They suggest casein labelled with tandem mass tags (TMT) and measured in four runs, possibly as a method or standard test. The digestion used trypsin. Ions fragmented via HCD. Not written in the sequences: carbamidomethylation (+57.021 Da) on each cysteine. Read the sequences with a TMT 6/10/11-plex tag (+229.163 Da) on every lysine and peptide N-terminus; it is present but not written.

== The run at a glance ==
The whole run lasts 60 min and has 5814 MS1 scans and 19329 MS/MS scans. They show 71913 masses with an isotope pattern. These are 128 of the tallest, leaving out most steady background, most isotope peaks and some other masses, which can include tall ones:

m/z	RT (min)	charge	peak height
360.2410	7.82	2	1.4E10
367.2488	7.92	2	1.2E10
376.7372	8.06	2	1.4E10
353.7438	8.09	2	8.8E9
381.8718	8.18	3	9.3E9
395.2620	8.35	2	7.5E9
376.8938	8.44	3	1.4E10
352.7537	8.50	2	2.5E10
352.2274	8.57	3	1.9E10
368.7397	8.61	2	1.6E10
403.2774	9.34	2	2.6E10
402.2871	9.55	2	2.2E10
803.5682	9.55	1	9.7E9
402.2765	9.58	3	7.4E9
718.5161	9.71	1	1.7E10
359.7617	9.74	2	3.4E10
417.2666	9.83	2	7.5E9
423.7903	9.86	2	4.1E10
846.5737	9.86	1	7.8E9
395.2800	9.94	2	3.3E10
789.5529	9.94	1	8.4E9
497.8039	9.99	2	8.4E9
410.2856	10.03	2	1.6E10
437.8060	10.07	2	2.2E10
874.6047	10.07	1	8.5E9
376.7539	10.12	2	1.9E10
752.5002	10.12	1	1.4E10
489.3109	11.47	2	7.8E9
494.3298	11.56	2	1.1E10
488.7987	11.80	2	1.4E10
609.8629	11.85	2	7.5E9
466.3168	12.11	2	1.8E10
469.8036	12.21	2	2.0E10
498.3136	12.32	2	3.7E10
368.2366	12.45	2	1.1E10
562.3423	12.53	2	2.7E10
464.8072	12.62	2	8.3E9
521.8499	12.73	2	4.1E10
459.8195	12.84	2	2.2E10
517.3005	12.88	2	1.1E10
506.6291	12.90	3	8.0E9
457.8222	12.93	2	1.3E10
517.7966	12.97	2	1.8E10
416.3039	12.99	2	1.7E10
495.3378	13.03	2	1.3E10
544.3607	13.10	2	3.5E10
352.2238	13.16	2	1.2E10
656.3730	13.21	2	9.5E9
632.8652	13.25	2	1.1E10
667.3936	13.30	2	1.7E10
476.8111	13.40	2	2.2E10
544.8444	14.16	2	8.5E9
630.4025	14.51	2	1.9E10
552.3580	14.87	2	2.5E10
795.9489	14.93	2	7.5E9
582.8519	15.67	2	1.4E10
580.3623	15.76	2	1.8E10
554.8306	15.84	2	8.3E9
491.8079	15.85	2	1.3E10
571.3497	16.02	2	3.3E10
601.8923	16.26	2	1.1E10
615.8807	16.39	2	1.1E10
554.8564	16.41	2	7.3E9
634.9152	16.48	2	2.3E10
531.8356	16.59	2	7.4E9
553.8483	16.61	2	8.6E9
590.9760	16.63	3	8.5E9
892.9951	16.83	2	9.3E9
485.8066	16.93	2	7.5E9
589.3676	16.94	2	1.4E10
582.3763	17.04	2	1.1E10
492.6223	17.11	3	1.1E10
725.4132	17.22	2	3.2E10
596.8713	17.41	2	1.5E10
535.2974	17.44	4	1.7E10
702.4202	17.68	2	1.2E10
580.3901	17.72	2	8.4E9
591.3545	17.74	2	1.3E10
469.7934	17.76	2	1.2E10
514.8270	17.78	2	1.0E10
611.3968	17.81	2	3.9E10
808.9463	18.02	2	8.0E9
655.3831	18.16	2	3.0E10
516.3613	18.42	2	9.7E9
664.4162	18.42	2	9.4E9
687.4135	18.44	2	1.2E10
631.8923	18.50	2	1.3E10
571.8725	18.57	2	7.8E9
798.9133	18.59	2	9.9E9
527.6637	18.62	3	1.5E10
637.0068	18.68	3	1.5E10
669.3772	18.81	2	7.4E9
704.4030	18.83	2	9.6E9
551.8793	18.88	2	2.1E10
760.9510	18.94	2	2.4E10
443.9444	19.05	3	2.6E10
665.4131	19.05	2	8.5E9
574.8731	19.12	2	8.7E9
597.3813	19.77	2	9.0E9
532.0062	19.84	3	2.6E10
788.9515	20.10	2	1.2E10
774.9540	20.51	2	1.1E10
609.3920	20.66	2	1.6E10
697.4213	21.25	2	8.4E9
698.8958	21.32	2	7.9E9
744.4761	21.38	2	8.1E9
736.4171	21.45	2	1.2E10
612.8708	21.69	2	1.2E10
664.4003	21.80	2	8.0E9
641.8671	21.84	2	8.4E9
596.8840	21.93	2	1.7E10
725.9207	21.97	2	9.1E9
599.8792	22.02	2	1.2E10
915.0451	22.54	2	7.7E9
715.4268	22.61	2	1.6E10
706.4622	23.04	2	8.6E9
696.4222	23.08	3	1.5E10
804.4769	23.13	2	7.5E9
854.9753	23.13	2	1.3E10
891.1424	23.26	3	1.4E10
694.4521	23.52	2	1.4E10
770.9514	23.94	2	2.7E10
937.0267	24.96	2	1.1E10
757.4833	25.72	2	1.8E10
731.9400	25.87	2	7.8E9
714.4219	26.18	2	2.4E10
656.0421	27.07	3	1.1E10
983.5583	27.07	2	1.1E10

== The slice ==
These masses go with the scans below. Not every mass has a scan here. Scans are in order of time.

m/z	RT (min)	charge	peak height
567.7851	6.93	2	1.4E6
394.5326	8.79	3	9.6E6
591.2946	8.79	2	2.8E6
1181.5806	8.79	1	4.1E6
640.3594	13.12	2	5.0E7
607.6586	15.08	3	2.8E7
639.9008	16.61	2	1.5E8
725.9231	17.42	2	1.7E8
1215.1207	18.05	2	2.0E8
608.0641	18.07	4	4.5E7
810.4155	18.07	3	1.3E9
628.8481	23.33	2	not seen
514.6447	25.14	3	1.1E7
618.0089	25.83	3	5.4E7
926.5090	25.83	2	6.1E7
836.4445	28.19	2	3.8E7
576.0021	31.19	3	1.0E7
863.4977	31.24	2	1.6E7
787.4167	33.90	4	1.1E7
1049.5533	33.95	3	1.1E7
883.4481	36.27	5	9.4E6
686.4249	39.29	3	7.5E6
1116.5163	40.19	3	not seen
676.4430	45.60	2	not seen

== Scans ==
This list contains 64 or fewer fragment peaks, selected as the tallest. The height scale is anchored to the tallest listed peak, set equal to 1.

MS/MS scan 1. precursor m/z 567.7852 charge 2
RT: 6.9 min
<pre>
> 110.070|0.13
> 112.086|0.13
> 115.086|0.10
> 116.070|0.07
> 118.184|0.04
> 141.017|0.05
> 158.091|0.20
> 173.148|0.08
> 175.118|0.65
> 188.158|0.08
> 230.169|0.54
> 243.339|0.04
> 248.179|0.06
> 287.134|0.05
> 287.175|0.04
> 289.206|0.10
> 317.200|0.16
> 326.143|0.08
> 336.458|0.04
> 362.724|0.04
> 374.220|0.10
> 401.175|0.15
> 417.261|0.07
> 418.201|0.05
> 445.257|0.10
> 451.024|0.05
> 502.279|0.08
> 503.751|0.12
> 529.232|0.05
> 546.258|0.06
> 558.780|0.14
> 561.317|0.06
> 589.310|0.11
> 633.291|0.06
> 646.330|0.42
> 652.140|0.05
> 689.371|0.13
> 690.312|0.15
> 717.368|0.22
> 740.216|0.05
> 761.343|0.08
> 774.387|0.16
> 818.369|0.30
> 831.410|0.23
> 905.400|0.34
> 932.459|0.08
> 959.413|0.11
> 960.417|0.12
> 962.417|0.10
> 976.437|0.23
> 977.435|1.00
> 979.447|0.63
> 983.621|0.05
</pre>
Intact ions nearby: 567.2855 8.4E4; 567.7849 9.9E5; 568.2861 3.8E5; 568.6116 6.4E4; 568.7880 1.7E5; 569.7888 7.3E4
Peptide: SGAGSGAGGER
Confidence: near certain
What each peak is: 112.086 is imm R-NH3, 158.091 is y1-NH3, 175.118 is y1, 230.169 is cleaved tag, 287.134 is y2-NH3, 289.206 is a1, 317.200 is b1, 374.220 is b2, 401.175 is y4-NH3, 417.261 is a3, 418.201 is y4, 445.257 is b3, 502.279 is b4, 529.232 is y6-NH3, 546.258 is y6, 558.780 is parent-H2O++, 561.317 is a5, 589.310 is b5, 633.291 is y7, 646.330 is b6, 689.371 is a7, 690.312 is y8, 717.368 is b7, 761.343 is y9, 774.387 is b8, 818.369 is y10, 831.410 is b9

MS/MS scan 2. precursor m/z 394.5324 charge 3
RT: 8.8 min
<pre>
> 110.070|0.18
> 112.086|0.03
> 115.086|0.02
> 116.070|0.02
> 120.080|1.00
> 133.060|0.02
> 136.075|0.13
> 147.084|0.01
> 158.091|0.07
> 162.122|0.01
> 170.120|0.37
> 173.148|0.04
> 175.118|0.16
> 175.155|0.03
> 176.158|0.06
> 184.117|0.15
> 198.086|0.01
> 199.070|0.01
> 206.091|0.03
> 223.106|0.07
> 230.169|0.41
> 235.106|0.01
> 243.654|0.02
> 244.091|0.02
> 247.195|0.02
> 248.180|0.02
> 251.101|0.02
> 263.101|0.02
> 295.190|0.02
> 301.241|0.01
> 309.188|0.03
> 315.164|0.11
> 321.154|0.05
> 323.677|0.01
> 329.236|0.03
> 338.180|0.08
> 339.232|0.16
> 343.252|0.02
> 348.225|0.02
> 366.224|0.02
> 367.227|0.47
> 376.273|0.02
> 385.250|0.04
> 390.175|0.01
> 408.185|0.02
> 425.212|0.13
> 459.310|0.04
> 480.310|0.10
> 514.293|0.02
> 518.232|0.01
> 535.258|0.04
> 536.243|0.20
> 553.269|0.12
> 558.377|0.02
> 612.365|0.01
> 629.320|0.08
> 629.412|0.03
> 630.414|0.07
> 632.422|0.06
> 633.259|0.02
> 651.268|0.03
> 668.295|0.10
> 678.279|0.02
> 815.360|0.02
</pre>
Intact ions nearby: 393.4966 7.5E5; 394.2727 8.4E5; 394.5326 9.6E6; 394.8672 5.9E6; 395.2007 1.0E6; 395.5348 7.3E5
Peptide: HFDQSYR
Confidence: near certain
What each peak is: 110.070 is imm H, 112.086 is imm R-NH3, 120.080 is imm F, 136.075 is imm Y, 158.091 is y1-NH3, 175.118 is y1, 184.117 is b1++, 223.106 is int. SY-CO, 230.169 is cleaved tag, 235.106 is int. FD-CO, 244.091 is int. DQ, 251.101 is int. SY, 263.101 is int. FD, 315.164 is b3++, 321.154 is y2-NH3, 338.180 is y2, 339.232 is a1, 367.227 is b1, 408.185 is y6++, 425.212 is y3, 514.293 is b2, 535.258 is y4-H2O, 536.243 is y4-NH3, 553.269 is y4, 629.320 is b3, 651.268 is y5-NH3, 668.295 is y5, 815.360 is y6

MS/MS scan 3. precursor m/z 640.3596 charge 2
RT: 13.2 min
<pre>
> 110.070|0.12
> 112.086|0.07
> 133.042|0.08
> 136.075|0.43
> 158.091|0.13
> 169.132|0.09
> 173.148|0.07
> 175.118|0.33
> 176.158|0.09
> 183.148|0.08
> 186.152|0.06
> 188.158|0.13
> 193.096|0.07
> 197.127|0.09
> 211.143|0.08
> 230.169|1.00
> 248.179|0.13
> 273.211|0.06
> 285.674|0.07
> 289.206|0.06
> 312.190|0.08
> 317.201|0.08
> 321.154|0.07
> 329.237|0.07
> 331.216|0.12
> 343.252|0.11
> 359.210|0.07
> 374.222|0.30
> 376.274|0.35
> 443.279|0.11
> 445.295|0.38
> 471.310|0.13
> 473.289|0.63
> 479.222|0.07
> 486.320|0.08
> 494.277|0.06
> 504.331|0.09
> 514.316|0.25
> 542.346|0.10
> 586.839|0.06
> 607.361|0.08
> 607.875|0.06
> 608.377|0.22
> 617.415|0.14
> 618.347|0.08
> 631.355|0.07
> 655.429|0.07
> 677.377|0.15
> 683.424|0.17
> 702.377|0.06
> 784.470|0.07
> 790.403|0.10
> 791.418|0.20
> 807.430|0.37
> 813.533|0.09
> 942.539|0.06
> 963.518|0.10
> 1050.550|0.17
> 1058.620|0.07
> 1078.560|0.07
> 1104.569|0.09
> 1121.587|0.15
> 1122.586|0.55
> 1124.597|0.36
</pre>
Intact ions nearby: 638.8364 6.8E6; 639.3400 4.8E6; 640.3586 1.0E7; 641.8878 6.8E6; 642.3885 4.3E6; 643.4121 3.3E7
Peptide: SGVPLTTGYR
Confidence: near certain
What each peak is: 112.086 is imm R-NH3, 136.075 is imm Y, 158.091 is y1-NH3, 175.118 is y1, 230.169 is cleaved tag, 289.206 is a1, 312.190 is int. PLT, 317.201 is b1, 321.154 is y2-NH3, 374.222 is b2, 445.295 is a3, 473.289 is b3, 479.222 is y4-NH3, 631.355 is parent-H2O++, 655.429 is a5, 683.424 is b5, 784.470 is b6, 790.403 is y7-NH3, 807.430 is y7, 942.539 is b8, 963.518 is y9

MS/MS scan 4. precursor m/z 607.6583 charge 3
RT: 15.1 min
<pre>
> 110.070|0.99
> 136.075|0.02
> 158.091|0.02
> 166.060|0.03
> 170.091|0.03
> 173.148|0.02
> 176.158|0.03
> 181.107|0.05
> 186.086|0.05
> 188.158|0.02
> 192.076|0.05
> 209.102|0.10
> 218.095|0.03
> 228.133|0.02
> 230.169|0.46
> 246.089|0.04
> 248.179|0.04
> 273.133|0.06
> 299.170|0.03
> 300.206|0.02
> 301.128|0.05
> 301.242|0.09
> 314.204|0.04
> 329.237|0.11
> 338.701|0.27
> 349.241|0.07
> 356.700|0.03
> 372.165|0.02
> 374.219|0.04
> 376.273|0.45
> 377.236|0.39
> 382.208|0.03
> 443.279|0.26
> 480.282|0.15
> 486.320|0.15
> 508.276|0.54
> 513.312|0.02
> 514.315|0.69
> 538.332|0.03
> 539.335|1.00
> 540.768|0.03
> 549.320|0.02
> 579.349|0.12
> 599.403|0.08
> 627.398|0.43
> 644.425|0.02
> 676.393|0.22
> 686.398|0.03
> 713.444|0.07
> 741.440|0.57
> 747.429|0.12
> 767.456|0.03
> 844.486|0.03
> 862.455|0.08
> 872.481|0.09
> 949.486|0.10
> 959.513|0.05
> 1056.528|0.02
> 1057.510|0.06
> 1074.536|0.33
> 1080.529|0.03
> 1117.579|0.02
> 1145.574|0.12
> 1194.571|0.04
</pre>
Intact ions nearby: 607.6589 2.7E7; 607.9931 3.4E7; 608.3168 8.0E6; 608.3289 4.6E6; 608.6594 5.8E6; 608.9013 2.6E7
Peptide: VNALNMSDAHYK
Confidence: toss-up
Other possibilities: VNAINMSDAHYK (toss-up)
These differ only by I and L, which have the same mass.
What each peak is (top candidate): 110.070 is imm H, 136.075 is imm Y, 158.091 is int. NA-CO, 181.107 is int. AH-CO, 186.086 is int. NA, 209.102 is int. AH, 218.095 is int. NM-CO, 228.133 is int. LN, 230.169 is cleaved tag, 246.089 is int. NM, 273.133 is int. HY-CO, 299.170 is int. NAL, 301.128 is int. HY, 301.242 is a1, 329.237 is b1, 338.701 is y3++, 372.165 is int. AHY, 374.219 is y4++, 376.273 is y1, 443.279 is b2, 486.320 is a3, 514.315 is b3, 539.335 is y2, 540.768 is y7++, 599.403 is a4, 627.398 is b4, 676.393 is y3, 713.444 is a5, 741.440 is b5, 747.429 is y4, 844.486 is a6, 862.455 is y5, 872.481 is b6, 949.486 is y6, 959.513 is b7, 1056.528 is b8-H2O, 1057.510 is b8-NH3, 1074.536 is b8, 1080.529 is y7, 1117.579 is a9, 1145.574 is b9, 1194.571 is y8

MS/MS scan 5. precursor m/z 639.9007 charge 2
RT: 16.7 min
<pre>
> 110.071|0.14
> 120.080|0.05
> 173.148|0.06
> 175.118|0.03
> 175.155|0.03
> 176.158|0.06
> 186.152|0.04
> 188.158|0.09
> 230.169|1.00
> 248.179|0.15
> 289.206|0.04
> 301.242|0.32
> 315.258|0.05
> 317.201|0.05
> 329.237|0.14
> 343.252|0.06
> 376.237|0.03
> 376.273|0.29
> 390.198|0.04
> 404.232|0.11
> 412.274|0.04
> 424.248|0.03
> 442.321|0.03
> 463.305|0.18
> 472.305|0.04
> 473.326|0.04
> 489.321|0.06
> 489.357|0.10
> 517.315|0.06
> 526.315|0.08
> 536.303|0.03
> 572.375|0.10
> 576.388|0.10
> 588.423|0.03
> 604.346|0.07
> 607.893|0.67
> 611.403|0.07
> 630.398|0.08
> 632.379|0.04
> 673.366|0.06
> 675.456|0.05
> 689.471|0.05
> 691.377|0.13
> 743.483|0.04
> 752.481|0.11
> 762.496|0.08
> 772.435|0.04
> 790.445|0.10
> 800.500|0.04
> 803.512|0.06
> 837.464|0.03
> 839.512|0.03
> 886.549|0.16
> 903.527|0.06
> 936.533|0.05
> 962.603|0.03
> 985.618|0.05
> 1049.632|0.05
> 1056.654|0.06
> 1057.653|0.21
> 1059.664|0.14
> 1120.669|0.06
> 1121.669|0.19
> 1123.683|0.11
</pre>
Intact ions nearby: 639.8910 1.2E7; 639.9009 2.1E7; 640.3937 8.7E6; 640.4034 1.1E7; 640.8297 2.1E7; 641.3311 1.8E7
Peptide: SSISSVLK
Confidence: near certain
What each peak is: 230.169 is cleaved tag, 289.206 is a1, 317.201 is b1, 376.237 is a2, 376.273 is y1, 404.232 is b2, 489.321 is a3, 489.357 is y2, 517.315 is b3, 588.423 is y3, 604.346 is b4, 673.366 is b5-H2O, 675.456 is y4, 691.377 is b5, 772.435 is b6-H2O, 790.445 is b6, 903.527 is b7, 962.603 is y7

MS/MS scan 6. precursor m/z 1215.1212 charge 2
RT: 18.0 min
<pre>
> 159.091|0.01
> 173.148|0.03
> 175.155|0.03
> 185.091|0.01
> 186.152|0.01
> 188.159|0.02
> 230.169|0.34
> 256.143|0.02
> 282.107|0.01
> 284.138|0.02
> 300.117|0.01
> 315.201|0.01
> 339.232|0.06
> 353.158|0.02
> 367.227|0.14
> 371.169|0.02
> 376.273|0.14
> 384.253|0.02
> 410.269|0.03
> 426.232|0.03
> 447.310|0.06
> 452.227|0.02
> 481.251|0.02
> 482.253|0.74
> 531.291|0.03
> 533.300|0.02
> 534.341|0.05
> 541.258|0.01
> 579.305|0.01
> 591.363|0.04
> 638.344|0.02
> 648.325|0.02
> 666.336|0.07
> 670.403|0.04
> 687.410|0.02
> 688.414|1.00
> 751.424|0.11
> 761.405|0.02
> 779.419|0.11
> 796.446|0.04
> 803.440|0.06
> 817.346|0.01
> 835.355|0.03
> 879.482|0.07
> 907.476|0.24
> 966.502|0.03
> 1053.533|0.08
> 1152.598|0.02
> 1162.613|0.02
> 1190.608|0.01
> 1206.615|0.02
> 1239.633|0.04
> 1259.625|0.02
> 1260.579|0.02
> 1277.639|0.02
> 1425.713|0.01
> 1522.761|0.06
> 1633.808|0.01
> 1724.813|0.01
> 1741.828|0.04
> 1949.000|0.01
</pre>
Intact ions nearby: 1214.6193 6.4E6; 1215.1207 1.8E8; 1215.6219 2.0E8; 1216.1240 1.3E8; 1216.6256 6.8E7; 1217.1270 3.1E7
Peptide: HDPSLQPWSVSYDPGSAK
Confidence: near certain
What each peak is: 159.091 is imm W, 185.091 is int. PS, 230.169 is cleaved tag, 256.143 is int. PW-CO, 282.107 is int. DPS-H2O, 284.138 is int. PW, 300.117 is int. DPS, 339.232 is a1, 353.158 is int. PWS-H2O, 367.227 is b1, 371.169 is int. PWS, 376.273 is y1, 426.232 is int. PSLQ, 447.310 is y2, 482.253 is b2, 534.341 is y3, 579.305 is b3, 591.363 is y4, 638.344 is a4, 648.325 is b4-H2O, 666.336 is b4, 670.403 is y5-H2O, 688.414 is y5, 751.424 is a5, 761.405 is b5-H2O, 779.419 is b5, 803.440 is y6, 879.482 is a6, 907.476 is b6, 966.502 is y7, 1053.533 is y8, 1152.598 is y9, 1162.613 is a8, 1190.608 is b8, 1206.615 is parent-NH3++, 1239.633 is y10, 1259.625 is b9-H2O, 1277.639 is b9, 1425.713 is y11, 1522.761 is y12, 1633.808 is y13-NH3, 1724.813 is b13-NH3, 1741.828 is b13

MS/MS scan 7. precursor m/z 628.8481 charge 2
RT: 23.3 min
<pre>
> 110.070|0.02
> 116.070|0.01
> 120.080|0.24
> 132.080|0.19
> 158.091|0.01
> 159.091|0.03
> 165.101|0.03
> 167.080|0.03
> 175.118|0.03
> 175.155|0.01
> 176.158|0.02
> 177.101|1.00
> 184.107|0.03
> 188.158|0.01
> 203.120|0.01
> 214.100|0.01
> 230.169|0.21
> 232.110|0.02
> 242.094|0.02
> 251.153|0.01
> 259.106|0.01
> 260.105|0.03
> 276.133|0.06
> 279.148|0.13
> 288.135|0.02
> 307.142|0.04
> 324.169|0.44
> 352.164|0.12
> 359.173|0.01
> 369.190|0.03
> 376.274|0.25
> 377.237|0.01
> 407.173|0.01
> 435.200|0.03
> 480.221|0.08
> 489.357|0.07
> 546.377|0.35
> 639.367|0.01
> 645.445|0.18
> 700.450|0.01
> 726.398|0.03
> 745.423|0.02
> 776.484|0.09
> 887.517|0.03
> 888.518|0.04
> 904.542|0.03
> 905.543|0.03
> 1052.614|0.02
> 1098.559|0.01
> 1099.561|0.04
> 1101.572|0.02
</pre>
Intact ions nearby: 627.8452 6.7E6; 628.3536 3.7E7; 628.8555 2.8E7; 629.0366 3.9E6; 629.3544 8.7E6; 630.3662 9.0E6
Peptide: FVYSWIGR
Confidence: very likely
What each peak is: 120.080 is imm F, 158.091 is y1-NH3, 159.091 is imm W, 175.118 is y1, 230.169 is cleaved tag, 377.237 is b1, 639.367 is b3, 726.398 is b4

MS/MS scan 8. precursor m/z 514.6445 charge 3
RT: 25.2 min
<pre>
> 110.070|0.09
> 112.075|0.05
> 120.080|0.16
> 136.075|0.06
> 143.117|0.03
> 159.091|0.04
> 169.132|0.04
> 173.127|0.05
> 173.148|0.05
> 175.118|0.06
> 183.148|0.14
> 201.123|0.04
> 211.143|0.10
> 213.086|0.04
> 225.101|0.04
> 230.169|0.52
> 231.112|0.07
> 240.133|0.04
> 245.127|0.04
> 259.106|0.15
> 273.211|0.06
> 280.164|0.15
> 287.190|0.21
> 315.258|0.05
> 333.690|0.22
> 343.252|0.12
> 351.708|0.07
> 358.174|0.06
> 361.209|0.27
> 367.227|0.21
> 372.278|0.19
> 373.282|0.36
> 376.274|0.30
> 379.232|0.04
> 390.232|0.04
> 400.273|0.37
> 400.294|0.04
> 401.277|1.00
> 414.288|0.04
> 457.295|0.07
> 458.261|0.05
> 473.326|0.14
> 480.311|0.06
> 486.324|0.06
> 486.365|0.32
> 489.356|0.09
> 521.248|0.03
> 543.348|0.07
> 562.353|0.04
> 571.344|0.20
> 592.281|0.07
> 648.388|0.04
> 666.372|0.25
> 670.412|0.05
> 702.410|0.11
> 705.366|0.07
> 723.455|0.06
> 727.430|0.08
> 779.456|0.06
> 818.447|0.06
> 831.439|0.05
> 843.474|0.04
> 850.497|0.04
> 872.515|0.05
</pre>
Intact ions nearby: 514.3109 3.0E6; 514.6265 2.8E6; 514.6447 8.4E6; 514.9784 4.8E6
Peptide: MPIVGLGT(-h2o)WK
Confidence: likely
Other possibilities: MPLVGLGT(-h2o)WK (long shot)
These differ only by I and L, which have the same mass.
What each peak is (top candidate): 159.091 is imm W, 230.169 is cleaved tag, 351.708 is y4++, 361.209 is b1, 376.274 is y1, 458.261 is b2, 543.348 is a3, 562.353 is y2, 571.344 is b3, 670.412 is b4, 702.410 is y4, 727.430 is b5, 872.515 is y6

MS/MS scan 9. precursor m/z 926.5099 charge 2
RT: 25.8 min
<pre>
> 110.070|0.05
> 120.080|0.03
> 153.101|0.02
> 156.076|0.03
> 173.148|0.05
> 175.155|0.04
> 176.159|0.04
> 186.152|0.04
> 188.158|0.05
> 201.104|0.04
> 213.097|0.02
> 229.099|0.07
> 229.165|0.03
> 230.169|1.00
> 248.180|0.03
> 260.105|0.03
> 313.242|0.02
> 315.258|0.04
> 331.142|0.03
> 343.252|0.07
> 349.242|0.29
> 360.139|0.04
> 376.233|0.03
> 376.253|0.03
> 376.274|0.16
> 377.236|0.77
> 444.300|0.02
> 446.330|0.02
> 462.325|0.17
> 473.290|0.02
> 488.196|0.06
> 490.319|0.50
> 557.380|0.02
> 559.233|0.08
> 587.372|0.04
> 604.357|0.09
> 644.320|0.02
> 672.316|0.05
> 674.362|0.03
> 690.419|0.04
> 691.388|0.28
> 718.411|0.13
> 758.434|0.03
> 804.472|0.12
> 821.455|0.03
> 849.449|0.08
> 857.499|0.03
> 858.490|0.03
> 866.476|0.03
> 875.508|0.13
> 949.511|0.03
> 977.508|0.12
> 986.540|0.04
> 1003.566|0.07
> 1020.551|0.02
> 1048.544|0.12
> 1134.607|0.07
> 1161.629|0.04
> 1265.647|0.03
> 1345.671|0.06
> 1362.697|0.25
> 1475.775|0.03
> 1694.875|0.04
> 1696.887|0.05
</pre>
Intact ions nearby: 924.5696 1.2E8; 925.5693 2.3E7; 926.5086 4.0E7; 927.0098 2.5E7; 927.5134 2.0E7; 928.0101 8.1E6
Peptide: FLPMMQAISNNK
Confidence: near certain
What each peak is: 120.080 is imm F, 201.104 is int. PM-CO, 229.099 is int. PM, 230.169 is cleaved tag, 260.105 is int. MQ, 331.142 is int. MQA, 349.242 is a1, 360.139 is int. PMM, 376.274 is y1, 377.236 is b1, 462.325 is a2, 473.290 is y2-NH3, 488.196 is int. PMMQ, 490.319 is b2, 559.233 is int. PMMQA, 587.372 is b3, 604.357 is y3, 672.316 is int. PMMQAI, 674.362 is y4-NH3, 690.419 is a4, 691.388 is y4, 718.411 is b4, 804.472 is y5, 821.455 is a5, 849.449 is b5, 857.499 is y6-H2O, 858.490 is y6-NH3, 875.508 is y6, 949.511 is a6, 977.508 is b6, 986.540 is y7-NH3, 1003.566 is y7, 1020.551 is a7, 1048.544 is b7, 1134.607 is y8, 1161.629 is b8, 1265.647 is y9, 1345.671 is b10-NH3, 1362.697 is b10, 1475.775 is y11

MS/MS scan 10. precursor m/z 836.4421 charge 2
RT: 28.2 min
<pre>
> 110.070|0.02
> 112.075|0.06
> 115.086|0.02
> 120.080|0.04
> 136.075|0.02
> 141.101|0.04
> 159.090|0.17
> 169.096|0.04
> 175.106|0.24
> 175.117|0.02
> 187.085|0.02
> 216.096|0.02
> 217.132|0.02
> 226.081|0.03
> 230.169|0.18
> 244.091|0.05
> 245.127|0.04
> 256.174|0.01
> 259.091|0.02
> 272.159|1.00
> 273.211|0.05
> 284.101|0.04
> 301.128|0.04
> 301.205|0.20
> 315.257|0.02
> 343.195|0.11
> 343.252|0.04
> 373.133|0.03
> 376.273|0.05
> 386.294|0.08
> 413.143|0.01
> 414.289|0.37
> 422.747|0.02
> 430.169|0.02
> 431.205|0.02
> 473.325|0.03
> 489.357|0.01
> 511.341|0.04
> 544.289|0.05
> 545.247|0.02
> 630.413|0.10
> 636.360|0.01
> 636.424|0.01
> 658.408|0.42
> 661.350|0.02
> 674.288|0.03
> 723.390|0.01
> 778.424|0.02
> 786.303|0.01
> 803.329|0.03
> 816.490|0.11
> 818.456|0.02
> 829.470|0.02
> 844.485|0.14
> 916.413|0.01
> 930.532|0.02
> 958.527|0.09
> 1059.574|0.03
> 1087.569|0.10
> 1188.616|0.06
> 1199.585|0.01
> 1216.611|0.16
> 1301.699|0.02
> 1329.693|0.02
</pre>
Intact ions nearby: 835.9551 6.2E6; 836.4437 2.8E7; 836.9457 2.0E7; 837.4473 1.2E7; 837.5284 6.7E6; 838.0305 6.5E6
Peptide: ALPFWNEEIVPQ
Confidence: near certain
What each peak is: 120.080 is imm F, 159.090 is imm W, 216.096 is int. NE-CO, 217.132 is int. PF-CO, 226.081 is int. NE-H2O, 230.169 is cleaved tag, 244.091 is int. NE, 245.127 is int. PF, 259.091 is int. EE, 273.211 is a1, 301.128 is int. WN, 301.205 is b1, 343.195 is y3, 373.133 is int. NEE, 386.294 is a2, 414.289 is b2, 430.169 is int. WNE, 431.205 is int. PFW, 511.341 is b3, 544.289 is int. LPFW, 545.247 is int. PFWN, 630.413 is a4, 658.408 is b4, 674.288 is int. PFWNE, 803.329 is int. PFWNEE, 816.490 is a5, 844.485 is b5, 930.532 is a6, 958.527 is b6, 1059.574 is a7, 1087.569 is b7, 1188.616 is a8, 1199.585 is b8-NH3, 1216.611 is b8, 1301.699 is a9, 1329.693 is b9

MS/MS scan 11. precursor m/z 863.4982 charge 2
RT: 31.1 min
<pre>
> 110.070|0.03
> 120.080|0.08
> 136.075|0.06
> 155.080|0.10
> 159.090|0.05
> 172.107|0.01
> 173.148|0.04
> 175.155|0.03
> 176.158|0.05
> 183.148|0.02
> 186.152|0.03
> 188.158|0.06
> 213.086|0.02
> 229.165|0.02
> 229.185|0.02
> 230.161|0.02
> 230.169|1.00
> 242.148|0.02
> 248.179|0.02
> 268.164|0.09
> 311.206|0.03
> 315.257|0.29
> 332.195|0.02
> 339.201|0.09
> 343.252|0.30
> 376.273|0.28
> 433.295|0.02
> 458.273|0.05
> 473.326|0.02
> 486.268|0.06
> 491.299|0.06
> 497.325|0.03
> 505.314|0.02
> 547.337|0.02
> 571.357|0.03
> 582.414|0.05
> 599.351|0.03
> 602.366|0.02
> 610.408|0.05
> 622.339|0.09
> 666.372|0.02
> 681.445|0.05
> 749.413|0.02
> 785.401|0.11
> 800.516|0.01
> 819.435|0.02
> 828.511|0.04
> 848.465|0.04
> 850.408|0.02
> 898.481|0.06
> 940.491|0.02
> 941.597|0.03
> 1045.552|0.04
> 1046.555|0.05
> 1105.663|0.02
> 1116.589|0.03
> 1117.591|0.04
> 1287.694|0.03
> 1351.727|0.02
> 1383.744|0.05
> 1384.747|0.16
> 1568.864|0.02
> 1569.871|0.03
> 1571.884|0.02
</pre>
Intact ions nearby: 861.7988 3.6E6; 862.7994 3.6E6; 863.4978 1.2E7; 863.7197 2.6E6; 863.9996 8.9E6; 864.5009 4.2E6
Peptide: LPGLAFLYMDK
Confidence: near certain
What each peak is: 120.080 is imm F, 136.075 is imm Y, 230.169 is cleaved tag, 242.148 is int. GLA, 268.164 is int. PGL, 315.257 is a1, 332.195 is int. LAF, 339.201 is int. PGLA, 343.252 is b1, 376.273 is y1, 486.268 is int. PGLAF, 491.299 is y2, 497.325 is b3, 582.414 is a4, 599.351 is int. PGLAFL, 610.408 is b4, 622.339 is y3, 681.445 is b5, 785.401 is y4, 800.516 is a6, 828.511 is b6, 898.481 is y5, 941.597 is b7, 1045.552 is y6, 1116.589 is y7, 1383.744 is y10

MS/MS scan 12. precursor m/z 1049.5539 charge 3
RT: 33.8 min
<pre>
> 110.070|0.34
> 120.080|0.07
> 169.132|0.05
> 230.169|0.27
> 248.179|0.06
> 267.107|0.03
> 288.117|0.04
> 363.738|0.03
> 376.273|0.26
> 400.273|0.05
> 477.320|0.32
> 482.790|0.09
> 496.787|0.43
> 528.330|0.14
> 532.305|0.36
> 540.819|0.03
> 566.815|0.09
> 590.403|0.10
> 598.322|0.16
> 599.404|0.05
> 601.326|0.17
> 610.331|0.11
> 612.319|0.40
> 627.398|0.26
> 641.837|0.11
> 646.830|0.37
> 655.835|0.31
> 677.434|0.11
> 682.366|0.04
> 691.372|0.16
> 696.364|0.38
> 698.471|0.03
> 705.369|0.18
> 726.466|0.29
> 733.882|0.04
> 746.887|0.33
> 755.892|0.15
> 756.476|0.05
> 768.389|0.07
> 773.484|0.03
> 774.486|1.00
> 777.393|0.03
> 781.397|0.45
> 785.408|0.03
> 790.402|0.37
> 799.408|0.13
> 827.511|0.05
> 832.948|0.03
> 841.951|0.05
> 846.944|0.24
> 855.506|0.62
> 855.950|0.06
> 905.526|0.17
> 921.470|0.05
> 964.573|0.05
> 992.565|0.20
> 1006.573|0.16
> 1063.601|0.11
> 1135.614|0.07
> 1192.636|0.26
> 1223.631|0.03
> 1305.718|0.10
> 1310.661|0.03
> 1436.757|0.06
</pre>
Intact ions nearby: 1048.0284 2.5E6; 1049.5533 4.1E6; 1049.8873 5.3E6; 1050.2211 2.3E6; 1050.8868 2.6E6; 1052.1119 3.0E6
Peptide: GLQVVEHACSVTSLMLGETMPSITK
Confidence: near certain
What each peak is: 110.070 is imm H, 230.169 is cleaved tag, 267.107 is int. EH, 288.117 is int. GET, 376.273 is y1, 400.273 is b2, 477.320 is y2, 496.787 is b7++, 528.330 is b3, 532.305 is b8++, 590.403 is y3, 599.404 is a4, 612.319 is b9++, 627.398 is b4, 646.830 is b10-H2O++, 655.835 is b10++, 677.434 is y4, 696.364 is b11-H2O++, 698.471 is a5, 705.369 is b11++, 726.466 is b5, 746.887 is b12-H2O++, 755.892 is b12++, 756.476 is y5-H2O, 774.486 is y5, 790.402 is b13-H2O++, 799.408 is b13++, 827.511 is a6, 846.944 is b14-H2O++, 855.506 is b6, 855.950 is b14++, 905.526 is y6, 921.470 is b15++, 964.573 is a7, 992.565 is b7, 1006.573 is y7, 1063.601 is b8, 1135.614 is y8, 1192.636 is y9, 1223.631 is b9, 1305.718 is y10, 1310.661 is b10, 1436.757 is y11

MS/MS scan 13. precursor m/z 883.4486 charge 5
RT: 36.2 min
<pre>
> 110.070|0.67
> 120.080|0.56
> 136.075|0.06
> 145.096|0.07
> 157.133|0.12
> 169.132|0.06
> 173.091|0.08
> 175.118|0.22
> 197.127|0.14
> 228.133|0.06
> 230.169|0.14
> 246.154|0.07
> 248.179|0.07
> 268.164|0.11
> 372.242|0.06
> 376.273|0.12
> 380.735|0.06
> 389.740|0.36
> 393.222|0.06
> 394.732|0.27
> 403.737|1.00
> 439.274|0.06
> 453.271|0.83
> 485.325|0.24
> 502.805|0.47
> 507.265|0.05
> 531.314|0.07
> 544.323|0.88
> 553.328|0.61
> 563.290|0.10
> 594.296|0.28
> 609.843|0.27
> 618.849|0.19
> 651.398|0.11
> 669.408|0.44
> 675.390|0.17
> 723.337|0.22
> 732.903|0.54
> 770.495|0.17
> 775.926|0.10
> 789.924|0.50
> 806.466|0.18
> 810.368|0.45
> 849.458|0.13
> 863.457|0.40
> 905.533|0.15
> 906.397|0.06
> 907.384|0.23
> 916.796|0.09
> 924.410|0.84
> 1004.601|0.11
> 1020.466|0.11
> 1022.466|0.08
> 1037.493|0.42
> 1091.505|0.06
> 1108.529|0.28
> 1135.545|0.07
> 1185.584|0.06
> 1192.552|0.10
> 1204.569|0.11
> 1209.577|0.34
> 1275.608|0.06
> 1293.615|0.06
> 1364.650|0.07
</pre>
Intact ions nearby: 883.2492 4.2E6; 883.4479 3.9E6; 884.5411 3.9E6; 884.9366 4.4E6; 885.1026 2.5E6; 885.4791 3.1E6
Peptide: AALPSHVVTMLDNFPTNLH(ox)PM(ox)SQLSAAVTALNSESNFAR
Confidence: toss-up
Other possibilities: AALPSHVVTMLDNFP(ox)TNLHPM(ox)SQLSAAVTALNSESNFAR (long shot); AALPSHVVTMLDNFPTNLHP(ox)M(ox)SQLSAAVTALNSESNFAR (long shot)
Same sequence; the site is what is uncertain.
What each peak is (top candidate): 110.070 is imm H, 120.080 is imm F, 145.096 is int. TA-CO, 173.091 is int. TA, 175.118 is y1, 228.133 is int. NL, 230.169 is cleaved tag, 246.154 is y2, 372.242 is b2, 393.222 is y3, 394.732 is b6-H2O++, 403.737 is b6++, 453.271 is b7++, 485.325 is b3, 502.805 is b8++, 507.265 is y4, 544.323 is b9-H2O++, 553.328 is b9++, 594.296 is y5, 609.843 is b10-H2O++, 618.849 is b10++, 651.398 is b5-H2O, 669.408 is b5, 675.390 is b11++, 723.337 is y6, 732.903 is b12++, 789.924 is b13++, 806.466 is b6, 810.368 is y7, 863.457 is b14++, 905.533 is b7, 906.397 is y8-H2O, 907.384 is y8-NH3, 924.410 is y8, 1004.601 is b8, 1020.466 is y9-NH3, 1037.493 is y9, 1091.505 is y10-NH3, 1108.529 is y10, 1192.552 is y11-NH3, 1209.577 is y11

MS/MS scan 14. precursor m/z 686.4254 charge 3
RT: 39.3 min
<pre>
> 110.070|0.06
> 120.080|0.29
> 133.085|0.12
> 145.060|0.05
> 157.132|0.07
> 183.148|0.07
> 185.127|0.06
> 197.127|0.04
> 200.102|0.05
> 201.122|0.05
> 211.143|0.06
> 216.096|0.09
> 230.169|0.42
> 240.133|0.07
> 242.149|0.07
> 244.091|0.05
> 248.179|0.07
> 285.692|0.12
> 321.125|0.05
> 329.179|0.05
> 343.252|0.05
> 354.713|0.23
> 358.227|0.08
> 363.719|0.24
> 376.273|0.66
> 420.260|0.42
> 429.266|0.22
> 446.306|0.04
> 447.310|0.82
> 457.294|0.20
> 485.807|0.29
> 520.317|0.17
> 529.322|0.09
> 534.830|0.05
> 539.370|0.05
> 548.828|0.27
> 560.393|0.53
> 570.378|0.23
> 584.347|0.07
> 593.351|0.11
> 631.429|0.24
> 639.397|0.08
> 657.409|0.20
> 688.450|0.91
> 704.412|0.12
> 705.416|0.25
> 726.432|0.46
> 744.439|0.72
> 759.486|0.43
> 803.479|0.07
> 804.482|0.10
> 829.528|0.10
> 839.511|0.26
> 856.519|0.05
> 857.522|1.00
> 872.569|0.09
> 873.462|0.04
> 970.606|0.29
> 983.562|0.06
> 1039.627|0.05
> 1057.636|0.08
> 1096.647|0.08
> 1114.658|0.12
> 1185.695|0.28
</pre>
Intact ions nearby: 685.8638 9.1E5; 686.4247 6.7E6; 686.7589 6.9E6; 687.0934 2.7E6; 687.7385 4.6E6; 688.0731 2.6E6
Peptide: QVLSSLLSGALAGALAK
Confidence: near certain
What each peak is: 145.060 is int. SG, 157.132 is int. AL-CO, 185.127 is int. AL, 200.102 is int. AGA, 201.122 is int. LS, 216.096 is int. SGA, 230.169 is cleaved tag, 242.149 is int. GAL, 329.179 is int. LSGA, 358.227 is b1, 376.273 is y1, 447.310 is y2, 457.294 is b2, 560.393 is y3, 570.378 is b3, 631.429 is y4, 639.397 is b4-H2O, 657.409 is b4, 688.450 is y5, 726.432 is b5-H2O, 744.439 is b5, 759.486 is y6, 829.528 is a6, 839.511 is b6-H2O, 857.522 is b6, 872.569 is y7, 970.606 is b7, 1039.627 is b8-H2O, 1057.636 is b8, 1096.647 is b9-H2O, 1114.658 is b9, 1185.695 is b10

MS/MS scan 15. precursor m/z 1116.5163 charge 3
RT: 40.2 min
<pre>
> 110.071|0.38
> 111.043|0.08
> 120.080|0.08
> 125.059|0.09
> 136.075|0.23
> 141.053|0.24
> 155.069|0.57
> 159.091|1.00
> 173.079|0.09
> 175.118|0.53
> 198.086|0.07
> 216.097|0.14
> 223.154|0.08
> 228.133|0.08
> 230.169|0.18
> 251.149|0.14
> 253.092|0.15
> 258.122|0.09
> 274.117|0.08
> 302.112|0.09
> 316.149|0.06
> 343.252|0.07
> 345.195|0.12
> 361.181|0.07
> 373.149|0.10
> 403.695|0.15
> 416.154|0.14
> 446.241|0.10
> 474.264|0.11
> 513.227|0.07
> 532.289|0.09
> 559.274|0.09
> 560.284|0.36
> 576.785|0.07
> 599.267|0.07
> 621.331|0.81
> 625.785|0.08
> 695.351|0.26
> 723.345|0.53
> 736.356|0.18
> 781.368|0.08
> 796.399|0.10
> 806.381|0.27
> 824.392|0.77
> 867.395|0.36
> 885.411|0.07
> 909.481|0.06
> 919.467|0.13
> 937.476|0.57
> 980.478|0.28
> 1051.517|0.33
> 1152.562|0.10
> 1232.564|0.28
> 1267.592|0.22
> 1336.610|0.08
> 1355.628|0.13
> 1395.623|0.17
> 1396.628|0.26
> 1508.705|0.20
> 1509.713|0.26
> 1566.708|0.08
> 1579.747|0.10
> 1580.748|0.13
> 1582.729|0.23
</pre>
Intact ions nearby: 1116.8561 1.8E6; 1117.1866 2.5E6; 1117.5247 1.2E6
Peptide: DTNYTLNTDSLDWALYDHLMDFLADR
Confidence: near certain
What each peak is: 110.071 is imm H, 120.080 is imm F, 136.075 is imm Y, 159.091 is imm W, 175.118 is y1, 198.086 is int. TN-H2O, 216.097 is int. TN, 223.154 is int. HL-CO, 228.133 is int. LN, 230.169 is cleaved tag, 251.149 is int. HL, 253.092 is int. DH, 258.122 is int. WA, 274.117 is int. DW-CO, 302.112 is int. DW, 316.149 is int. DSL, 345.195 is b1, 361.181 is y3, 373.149 is int. DWA, 416.154 is int. YDH, 446.241 is b2, 474.264 is y4, 532.289 is a3, 559.274 is y9++, 560.284 is b3, 621.331 is y5, 695.351 is a4, 723.345 is b4, 736.356 is y6, 781.368 is y13-H2O++, 796.399 is a5, 806.381 is b5-H2O, 824.392 is b5, 867.395 is y7, 909.481 is a6, 919.467 is b6-H2O, 937.476 is b6, 980.478 is y8, 1051.517 is b7, 1152.562 is b8, 1232.564 is y10, 1267.592 is b9, 1336.610 is b10-H2O, 1395.623 is y11, 1396.628 is y11 13C, 1508.705 is y12, 1509.713 is y12 13C, 1579.747 is y13, 1580.748 is y13 13C, 1582.729 is b12

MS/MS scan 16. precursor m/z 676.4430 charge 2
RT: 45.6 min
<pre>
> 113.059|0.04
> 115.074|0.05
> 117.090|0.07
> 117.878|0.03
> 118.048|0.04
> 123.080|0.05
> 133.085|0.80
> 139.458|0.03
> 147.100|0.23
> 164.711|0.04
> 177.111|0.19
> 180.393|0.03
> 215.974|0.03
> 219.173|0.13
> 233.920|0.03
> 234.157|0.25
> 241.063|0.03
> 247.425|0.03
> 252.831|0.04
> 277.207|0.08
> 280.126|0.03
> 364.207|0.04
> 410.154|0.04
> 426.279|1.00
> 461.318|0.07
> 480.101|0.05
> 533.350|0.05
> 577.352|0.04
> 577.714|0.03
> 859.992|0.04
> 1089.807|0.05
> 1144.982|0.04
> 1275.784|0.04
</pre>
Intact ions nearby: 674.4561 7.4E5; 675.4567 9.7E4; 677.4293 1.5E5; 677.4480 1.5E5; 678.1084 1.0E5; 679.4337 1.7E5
Peptide: unidentified

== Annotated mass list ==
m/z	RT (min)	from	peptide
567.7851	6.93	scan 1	SGAGSGAGGER
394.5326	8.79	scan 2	HFDQSYR
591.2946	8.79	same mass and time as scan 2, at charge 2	HFDQSYR
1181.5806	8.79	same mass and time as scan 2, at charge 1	HFDQSYR
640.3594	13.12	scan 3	SGVPLTTGYR
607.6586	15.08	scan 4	VNALNMSDAHYK (I or L uncertain)
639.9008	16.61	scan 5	SSISSVLK
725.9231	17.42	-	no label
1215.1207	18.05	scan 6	HDPSLQPWSVSYDPGSAK
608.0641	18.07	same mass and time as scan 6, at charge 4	HDPSLQPWSVSYDPGSAK
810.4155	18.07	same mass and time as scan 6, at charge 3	HDPSLQPWSVSYDPGSAK
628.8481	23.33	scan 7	FVYSWIGR
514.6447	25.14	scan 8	MPIVGLGT(-h2o)WK (I or L uncertain)
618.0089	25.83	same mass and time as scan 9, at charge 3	FLPMMQAISNNK
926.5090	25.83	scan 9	FLPMMQAISNNK
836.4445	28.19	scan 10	ALPFWNEEIVPQ
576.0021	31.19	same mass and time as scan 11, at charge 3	LPGLAFLYMDK
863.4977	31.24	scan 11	LPGLAFLYMDK
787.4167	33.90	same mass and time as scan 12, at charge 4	GLQVVEHACSVTSLMLGETMPSITK
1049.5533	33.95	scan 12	GLQVVEHACSVTSLMLGETMPSITK
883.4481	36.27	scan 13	AALPSHVVTMLDNFPTNLH(ox)PM(ox)SQLSAAVTALNSESNFAR (site uncertain)
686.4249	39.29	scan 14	QVLSSLLSGALAGALAK
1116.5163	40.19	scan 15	DTNYTLNTDSLDWALYDHLMDFLADR
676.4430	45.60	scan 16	no label